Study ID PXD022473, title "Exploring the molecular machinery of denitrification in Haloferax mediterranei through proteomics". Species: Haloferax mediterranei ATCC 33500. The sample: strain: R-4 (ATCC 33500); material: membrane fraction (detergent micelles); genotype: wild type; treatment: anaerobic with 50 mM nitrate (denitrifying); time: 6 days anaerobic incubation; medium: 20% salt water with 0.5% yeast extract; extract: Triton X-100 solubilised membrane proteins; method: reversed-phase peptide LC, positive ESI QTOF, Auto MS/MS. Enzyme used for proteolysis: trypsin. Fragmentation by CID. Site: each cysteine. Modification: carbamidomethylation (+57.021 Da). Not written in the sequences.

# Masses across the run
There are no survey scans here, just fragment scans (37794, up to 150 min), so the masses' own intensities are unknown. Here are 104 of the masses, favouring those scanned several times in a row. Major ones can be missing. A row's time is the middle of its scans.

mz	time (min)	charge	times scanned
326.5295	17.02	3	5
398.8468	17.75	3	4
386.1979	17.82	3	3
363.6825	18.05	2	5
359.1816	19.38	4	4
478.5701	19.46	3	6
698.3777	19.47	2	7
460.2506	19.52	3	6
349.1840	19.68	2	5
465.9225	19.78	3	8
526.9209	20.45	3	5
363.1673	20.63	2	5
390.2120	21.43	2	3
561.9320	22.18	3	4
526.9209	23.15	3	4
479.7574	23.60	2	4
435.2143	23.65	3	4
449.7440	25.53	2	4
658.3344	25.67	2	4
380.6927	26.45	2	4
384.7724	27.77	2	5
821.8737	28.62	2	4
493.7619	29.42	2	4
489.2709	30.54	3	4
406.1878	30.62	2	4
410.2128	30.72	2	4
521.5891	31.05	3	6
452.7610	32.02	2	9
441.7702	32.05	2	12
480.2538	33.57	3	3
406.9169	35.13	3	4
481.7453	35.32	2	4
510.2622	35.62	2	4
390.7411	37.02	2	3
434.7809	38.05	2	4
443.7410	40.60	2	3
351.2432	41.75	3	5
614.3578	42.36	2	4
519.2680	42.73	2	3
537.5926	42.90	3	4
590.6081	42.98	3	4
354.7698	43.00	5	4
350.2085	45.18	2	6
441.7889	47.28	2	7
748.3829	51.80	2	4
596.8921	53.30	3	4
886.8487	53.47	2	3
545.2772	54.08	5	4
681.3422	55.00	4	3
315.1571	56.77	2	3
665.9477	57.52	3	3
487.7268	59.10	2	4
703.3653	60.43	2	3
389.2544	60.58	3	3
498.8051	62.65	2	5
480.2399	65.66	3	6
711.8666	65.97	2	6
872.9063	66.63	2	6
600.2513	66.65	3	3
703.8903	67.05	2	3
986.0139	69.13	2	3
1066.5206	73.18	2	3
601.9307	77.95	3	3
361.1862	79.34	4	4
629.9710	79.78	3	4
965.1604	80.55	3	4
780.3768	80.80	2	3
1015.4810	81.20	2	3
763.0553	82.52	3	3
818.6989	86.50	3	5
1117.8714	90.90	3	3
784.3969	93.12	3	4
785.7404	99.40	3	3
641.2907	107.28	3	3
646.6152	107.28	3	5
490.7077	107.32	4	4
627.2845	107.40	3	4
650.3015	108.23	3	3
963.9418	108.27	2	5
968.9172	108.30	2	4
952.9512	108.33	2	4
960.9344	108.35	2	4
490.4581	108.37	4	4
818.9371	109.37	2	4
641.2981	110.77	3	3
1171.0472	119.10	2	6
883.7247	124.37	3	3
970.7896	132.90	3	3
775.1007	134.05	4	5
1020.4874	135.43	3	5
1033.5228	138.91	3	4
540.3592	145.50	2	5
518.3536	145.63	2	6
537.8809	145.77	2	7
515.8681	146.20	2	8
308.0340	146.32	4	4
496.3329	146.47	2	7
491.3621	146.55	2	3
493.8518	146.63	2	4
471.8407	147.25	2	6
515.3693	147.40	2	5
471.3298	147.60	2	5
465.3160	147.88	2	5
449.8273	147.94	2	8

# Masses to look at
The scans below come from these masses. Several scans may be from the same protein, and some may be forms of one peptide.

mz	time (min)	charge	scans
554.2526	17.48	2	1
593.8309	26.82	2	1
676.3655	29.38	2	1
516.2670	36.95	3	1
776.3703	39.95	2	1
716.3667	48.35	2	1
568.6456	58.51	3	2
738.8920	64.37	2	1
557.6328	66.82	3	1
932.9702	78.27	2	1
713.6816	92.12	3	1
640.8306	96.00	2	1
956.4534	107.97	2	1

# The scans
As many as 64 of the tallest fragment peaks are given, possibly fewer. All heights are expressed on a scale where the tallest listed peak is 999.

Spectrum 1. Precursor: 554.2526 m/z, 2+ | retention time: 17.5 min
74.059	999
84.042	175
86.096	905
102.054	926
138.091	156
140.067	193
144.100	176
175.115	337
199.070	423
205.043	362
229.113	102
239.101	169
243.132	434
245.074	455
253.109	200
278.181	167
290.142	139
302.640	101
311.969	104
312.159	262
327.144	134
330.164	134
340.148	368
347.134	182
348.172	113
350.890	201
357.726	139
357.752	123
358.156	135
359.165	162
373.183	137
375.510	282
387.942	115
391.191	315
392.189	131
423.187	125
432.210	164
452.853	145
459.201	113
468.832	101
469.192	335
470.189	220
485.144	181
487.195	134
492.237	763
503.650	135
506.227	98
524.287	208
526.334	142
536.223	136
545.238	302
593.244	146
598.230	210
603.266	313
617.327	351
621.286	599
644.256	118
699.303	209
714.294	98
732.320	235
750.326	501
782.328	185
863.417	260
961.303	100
Putative IDs:
- EDLEETTDR: 90%
From: Endoglucanase (frvX, I3R2Q9)
Annotated peaks: 74.059 is immonium T; 102.054 is a1; 86.096 is immonium L/I; 492.237 is y4; 621.286 is y5; 750.326 is y6; 245.074 is b2; 243.132 is LE internal; 340.148 is b3-H2O; 175.115 is y1; 469.192 is b4-H2O; 391.191 is y3; 603.266 is y5-H2O; 545.238 is prec-H2O++; 863.417 is y7; 732.320 is y6-H2O; 598.230 is b5-H2O; 432.210 is y7++; 290.142 is y2; 373.183 is y3-H2O; 358.156 is b3; 487.195 is b4; 330.164 is a3

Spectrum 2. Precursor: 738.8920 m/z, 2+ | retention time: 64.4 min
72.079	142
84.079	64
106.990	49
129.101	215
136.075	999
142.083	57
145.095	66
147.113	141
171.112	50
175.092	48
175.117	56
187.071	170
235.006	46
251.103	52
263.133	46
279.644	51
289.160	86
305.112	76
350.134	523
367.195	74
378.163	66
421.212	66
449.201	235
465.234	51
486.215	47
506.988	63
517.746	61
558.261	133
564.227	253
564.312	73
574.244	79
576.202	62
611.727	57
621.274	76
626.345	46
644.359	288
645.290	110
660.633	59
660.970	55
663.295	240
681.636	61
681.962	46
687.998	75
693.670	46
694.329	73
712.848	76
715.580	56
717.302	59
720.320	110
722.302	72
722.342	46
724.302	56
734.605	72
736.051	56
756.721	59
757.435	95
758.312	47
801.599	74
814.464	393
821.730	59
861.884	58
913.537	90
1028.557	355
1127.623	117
Putative IDs:
- DAYVDVGLPAETVK: 90%
From: Endoglucanase (frvX, I3R2Q9)
Annotated peaks: 136.075 is immonium Y; 350.134 is b3; 814.464 is y8; 1028.557 is y10; 644.359 is y6; 564.227 is b5; 663.295 is b6; 449.201 is b4; 129.101 is y1-H2O; 187.071 is b2; 72.079 is immonium V; 147.113 is y1; 1127.623 is y11; 720.320 is b7; 645.290 is b6-H2O; 757.435 is y7; 913.537 is y9; 564.312 is y11++; 378.163 is YVD internal; 171.112 is GL internal; 626.345 is y6-H2O

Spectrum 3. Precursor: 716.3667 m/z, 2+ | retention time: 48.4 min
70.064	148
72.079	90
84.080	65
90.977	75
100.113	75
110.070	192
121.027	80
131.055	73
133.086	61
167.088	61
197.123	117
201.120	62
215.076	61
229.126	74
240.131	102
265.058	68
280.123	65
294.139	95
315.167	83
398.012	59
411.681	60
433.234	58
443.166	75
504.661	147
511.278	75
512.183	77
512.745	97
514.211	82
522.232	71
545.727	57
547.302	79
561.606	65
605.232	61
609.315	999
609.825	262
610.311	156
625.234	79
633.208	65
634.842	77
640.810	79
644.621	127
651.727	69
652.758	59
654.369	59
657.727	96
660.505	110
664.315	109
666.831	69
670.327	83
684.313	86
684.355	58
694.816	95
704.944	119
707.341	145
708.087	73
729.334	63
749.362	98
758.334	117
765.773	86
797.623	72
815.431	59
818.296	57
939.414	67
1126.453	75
Putative IDs:
- VDPM[Oxidation]GNVVGTIEGK: 90%
From: Endoglucanase (frvX, I3R2Q9)
Annotated peaks: 609.315 is y12++; 70.064 is immonium P; 294.139 is b3-H2O; 72.079 is immonium V; 315.167 is y3-H2O; 547.302 is y5; 666.831 is y13++; 84.080 is immonium K-NH3; 729.334 is b7

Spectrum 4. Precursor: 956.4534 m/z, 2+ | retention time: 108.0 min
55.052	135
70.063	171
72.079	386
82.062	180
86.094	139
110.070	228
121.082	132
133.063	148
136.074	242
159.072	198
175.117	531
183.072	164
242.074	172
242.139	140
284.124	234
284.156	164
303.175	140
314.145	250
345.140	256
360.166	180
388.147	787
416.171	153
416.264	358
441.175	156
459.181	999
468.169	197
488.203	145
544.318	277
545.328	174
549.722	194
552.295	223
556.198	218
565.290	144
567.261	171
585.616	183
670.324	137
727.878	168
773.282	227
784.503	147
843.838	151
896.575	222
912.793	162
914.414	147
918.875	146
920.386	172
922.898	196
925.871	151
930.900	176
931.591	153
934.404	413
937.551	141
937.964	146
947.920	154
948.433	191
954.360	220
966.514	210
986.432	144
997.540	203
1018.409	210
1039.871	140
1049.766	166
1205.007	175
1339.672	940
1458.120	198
Putative IDs: not identified

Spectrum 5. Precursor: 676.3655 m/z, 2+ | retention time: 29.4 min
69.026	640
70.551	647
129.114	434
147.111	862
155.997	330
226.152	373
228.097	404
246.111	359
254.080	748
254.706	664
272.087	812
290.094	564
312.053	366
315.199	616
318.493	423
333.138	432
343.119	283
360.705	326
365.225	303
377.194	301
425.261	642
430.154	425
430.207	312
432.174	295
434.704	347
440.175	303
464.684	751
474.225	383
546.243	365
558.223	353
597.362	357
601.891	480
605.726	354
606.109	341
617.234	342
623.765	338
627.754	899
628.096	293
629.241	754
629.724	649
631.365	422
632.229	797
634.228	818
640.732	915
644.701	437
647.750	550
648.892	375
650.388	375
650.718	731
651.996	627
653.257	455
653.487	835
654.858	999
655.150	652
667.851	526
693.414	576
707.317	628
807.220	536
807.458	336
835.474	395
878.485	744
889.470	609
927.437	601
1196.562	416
Putative IDs:
- DSSAIANPK[Carbamyl]IHR: 25%
- anything else: 75%
From: Endoglucanase (frvX, I3R2Q9), if the peptide is right
Annotated peaks: 272.087 is b3-H2O; 878.485 is y7; 425.261 is y3; 927.437 is b9; 693.414 is y5; 290.094 is b3; 667.851 is prec-NH3++; 129.114 is immonium R; 474.225 is b5; 807.458 is y6; 343.119 is b4-H2O

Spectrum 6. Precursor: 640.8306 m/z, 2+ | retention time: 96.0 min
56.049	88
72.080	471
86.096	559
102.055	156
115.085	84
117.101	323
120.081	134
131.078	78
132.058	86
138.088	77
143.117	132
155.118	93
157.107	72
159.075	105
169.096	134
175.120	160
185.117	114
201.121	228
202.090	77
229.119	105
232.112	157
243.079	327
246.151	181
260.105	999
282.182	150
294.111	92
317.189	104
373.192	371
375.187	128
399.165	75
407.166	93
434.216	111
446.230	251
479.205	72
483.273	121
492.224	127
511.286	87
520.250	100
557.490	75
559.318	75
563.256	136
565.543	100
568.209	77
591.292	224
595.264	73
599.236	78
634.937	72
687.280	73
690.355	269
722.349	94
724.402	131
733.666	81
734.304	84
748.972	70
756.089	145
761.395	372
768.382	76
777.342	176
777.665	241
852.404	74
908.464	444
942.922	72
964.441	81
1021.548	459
Putative IDs:
- VCLFAMLEAAR: 99%
From: Endoglucanase (frvX, I3R2Q9)
Annotated peaks: 260.105 is b2; 86.096 is immonium L/I; 72.080 is immonium V; 1021.548 is y9; 908.464 is y8; 761.395 is y7; 373.192 is b3; 690.355 is y6; 446.230 is y4; 591.292 is b5; 175.120 is y1; 232.112 is a2; 102.055 is immonium E; 120.081 is immonium F; 492.224 is CLFA internal; 317.189 is y3; 520.250 is b4; 722.349 is b6; 511.286 is y9++; 559.318 is y5; 157.107 is y1-H2O

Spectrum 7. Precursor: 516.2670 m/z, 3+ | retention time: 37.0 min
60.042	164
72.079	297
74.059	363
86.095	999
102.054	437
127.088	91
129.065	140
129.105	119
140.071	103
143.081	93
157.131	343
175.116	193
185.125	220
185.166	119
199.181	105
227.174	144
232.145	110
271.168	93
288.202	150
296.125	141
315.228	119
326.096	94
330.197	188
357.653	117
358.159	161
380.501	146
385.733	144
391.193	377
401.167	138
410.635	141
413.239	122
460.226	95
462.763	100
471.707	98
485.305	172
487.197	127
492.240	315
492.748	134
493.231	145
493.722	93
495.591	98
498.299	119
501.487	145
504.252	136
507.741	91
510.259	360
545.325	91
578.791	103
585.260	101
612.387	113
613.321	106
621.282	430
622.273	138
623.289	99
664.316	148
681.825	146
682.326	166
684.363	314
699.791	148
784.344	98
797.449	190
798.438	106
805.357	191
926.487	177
Compared with scan 1, this peptide measures about 439.29 Da heavier. The peaks in common include scan 1's y1, y3, y4 and y5. Moved by the same mass: that scan's b2 to 684.363 (b6 here), b3 to 797.449 (b7 here), b4 to 926.487 (b8 here).
Putative IDs:
- ALVREDLEETTDR: 99%
From: Endoglucanase (frvX, I3R2Q9)
Annotated peaks: 86.095 is immonium L/I; 102.054 is immonium E; 621.282 is y5; 391.193 is y3; 74.059 is immonium T; 510.259 is prec-H2O+++; 157.131 is a2; 492.240 is y4; 684.363 is b6; 72.079 is immonium V; 185.125 is b2; 175.116 is y1; 797.449 is b7; 926.487 is b8; 682.326 is y11++ isotope; 358.159 is EDL internal; 681.825 is y11++; 487.197 is EDLE internal; 498.299 is LVRE internal; 578.791 is b10++; 623.289 is y10-H2O++

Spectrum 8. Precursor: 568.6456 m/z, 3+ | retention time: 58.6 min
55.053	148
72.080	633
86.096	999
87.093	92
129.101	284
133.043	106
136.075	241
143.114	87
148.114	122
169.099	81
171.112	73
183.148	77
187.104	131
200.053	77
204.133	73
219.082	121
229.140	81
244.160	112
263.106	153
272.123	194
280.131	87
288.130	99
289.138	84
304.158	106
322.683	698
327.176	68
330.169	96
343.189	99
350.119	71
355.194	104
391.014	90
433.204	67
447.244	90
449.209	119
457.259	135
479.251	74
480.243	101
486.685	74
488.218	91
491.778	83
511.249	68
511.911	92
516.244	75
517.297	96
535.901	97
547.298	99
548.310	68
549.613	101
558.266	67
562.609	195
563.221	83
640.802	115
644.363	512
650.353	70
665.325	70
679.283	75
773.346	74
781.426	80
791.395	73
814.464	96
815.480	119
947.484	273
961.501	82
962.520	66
Compared with scan 2, the neutral mass is about 227.15 Da heavier. The peaks in common include scan 2's y6 and y8. Shifted by that mass: that scan's b7 to 947.484 (b9 here).
Putative IDs:
- VKDAYVDVGLPAETVK: 90%
From: Endoglucanase (frvX, I3R2Q9)
Annotated peaks: 86.096 is immonium L/I; 322.683 is y6++; 72.080 is immonium V; 644.363 is y6; 129.101 is y1-H2O; 947.484 is b9; 136.075 is immonium Y; 272.123 is DVG internal; 547.298 is y5; 330.169 is b6-NH3++; 814.464 is y8; 169.099 is PA internal; 171.112 is GL internal; 791.395 is b7

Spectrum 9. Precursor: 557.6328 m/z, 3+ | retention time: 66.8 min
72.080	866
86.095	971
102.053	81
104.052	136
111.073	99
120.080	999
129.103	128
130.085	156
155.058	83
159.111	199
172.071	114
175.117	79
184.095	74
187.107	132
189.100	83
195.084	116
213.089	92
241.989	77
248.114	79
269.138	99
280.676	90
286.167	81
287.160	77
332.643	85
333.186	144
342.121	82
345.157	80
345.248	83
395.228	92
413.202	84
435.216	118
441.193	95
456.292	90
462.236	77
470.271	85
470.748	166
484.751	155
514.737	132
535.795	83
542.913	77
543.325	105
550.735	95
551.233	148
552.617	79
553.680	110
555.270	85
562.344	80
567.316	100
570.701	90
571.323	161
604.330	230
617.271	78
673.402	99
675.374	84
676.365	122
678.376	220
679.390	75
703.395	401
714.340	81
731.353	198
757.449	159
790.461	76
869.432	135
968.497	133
Putative IDs:
- VRVDPMGNVVGTIEGK: 90%
From: Endoglucanase (frvX, I3R2Q9)
Annotated peaks: 120.080 is b2-NH3++; 86.095 is immonium L/I; 72.080 is immonium V; 703.395 is y7; 604.330 is y6; 130.085 is y1-NH3; 484.751 is b9++; 104.052 is immonium M; 869.432 is b8; 968.497 is b9; 187.107 is y2-NH3; 129.103 is y1-H2O; 435.216 is b8++; 172.071 is GN internal; 567.316 is b5; 470.271 is b4; 102.053 is immonium E

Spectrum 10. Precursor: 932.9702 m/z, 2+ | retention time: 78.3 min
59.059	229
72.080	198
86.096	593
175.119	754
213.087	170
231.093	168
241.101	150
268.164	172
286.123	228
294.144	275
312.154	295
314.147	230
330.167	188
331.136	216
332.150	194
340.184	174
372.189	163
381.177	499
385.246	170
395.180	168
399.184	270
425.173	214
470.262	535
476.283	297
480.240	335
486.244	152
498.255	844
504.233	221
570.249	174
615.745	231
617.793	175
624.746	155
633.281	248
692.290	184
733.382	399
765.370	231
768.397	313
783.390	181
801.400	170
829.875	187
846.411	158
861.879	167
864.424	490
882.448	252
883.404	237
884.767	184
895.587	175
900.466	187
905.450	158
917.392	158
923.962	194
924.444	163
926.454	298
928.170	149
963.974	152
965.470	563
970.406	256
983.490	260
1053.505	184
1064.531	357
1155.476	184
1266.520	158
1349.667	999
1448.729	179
Putative IDs:
- ETVSVGDLVTMEQTTVR: 99%
From: Endoglucanase (frvX, I3R2Q9)
Annotated peaks: 1349.667 is y12; 498.255 is b5-H2O; 175.119 is y1; 86.096 is immonium L/I; 965.470 is y8; 864.424 is y7; 733.382 is y6; 1064.531 is y9; 768.397 is y14++; 476.283 is y4; 312.154 is b3-H2O; 399.184 is b4-H2O; 983.490 is b10-H2O; 882.448 is b9-H2O; 72.080 is immonium V; 923.962 is prec-H2O++; 330.167 is b3; 900.466 is b9; 783.390 is b8-H2O; 1448.729 is y13; 801.400 is b8; 213.087 is b2-H2O; 924.444 is prec-NH3++; 846.411 is y7-H2O

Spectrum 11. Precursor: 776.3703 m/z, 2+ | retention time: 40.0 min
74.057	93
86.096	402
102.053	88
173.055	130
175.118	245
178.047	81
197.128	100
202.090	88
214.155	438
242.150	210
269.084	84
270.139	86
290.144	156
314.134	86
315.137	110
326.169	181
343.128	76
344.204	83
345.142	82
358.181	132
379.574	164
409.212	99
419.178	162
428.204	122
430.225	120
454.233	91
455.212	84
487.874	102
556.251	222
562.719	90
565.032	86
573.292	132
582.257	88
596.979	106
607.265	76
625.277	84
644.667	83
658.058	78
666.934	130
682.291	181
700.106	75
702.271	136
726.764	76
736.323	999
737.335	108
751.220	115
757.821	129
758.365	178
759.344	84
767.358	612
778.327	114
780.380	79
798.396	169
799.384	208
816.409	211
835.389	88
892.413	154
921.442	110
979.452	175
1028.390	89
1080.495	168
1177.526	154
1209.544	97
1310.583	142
Putative IDs:
- QLTETSGVPGYEDR: 99%
From: Endoglucanase (frvX, I3R2Q9)
Annotated peaks: 736.323 is y6; 767.358 is prec-H2O++; 214.155 is a2; 86.096 is immonium L/I; 175.118 is y1; 556.251 is b5-NH3; 816.409 is b8; 242.150 is b2; 799.384 is b8-NH3; 326.169 is b3-NH3; 979.452 is y9; 798.396 is b8-H2O; 1080.495 is y10; 419.178 is TETS internal; 290.144 is y2; 892.413 is y8; 1310.583 is y12; 573.292 is b5; 197.128 is VP internal; 1209.544 is y11; 454.233 is b4-H2O; 582.257 is y4; 835.389 is y7; 102.053 is immonium E; 455.212 is b4-NH3

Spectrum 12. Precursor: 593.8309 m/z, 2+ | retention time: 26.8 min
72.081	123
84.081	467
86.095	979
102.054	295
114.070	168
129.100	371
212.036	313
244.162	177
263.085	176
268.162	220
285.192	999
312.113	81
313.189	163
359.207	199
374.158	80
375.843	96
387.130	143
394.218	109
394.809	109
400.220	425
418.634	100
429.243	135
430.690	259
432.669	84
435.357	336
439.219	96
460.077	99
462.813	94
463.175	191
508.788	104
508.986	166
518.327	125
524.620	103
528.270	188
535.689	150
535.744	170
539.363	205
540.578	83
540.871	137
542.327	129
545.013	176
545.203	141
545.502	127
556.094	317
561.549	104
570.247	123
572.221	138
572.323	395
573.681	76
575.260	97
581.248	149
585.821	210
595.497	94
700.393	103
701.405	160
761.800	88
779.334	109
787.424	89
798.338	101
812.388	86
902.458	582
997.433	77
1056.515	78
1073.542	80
Putative IDs:
- LK[Carbamyl]DSSAIANPK: 90%
From: Endoglucanase (frvX, I3R2Q9)
Annotated peaks: 285.192 is b2; 86.095 is immonium L/I; 902.458 is y9; 84.081 is immonium K-NH3; 400.220 is b3; 129.100 is y1-H2O; 268.162 is b2-NH3; 528.270 is y10-H2O++; 244.162 is y2; 429.243 is y4; 542.327 is y5; 394.218 is y8++; 700.393 is y7; 787.424 is y8; 1073.542 is y10; 1056.515 is y10-NH3

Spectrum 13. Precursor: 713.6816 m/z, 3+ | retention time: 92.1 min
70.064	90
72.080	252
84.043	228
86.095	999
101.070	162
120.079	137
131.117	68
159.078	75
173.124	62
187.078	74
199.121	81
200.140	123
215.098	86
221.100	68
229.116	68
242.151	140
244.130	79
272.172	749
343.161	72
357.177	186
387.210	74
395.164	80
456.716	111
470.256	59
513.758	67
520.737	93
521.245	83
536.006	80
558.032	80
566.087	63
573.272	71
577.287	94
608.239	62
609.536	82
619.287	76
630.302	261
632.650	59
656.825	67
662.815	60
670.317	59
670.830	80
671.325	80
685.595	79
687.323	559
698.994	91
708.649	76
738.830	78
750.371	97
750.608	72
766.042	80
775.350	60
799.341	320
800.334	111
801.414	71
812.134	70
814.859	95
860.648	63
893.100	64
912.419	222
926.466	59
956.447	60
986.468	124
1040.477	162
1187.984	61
Putative IDs:
- HINDDGFIQLDALGGWDPR: 99%
From: Endoglucanase (frvX, I3R2Q9)
Annotated peaks: 86.095 is immonium L/I; 272.172 is y2; 687.323 is y6; 799.341 is b7; 630.302 is y5; 84.043 is immonium Q-NH3; 912.419 is b8; 357.177 is QLD internal; 1040.477 is b9; 101.070 is immonium Q; 242.151 is IQ internal; 120.079 is immonium F; 986.468 is y9; 456.716 is b8++; 577.287 is b10++; 520.737 is b9++; 70.064 is immonium P; 343.161 is IND internal; 573.272 is y4; 670.317 is b12++

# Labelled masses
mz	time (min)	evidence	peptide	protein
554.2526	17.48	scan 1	EDLEETTDR	frvX
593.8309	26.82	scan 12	LK[Carbamyl]DSSAIANPK	frvX
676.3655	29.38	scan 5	DSSAIANPK[Carbamyl]IHR (only a guess)	frvX, if the peptide is right
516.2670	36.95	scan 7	ALVREDLEETTDR	frvX
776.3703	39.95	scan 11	QLTETSGVPGYEDR	frvX
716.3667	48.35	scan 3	VDPM[Oxidation]GNVVGTIEGK	frvX
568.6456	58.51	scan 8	VKDAYVDVGLPAETVK	frvX
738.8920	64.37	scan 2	DAYVDVGLPAETVK	frvX
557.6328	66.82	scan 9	VRVDPMGNVVGTIEGK	frvX
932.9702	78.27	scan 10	ETVSVGDLVTMEQTTVR	frvX
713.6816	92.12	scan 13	HINDDGFIQLDALGGWDPR	frvX
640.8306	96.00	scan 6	VCLFAMLEAAR	frvX
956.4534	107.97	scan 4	no label	-

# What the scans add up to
- Scans 1, 2, 3, 6, 7, 8, 9, 10, 11, 12 and 13: 11 peptides of Endoglucanase (frvX, I3R2Q9). These scans cover residues 10-23, 26-54, 74-92, 131-163, 177-187 and 254-264 of its 348 residues. Scan 5 may belong here too.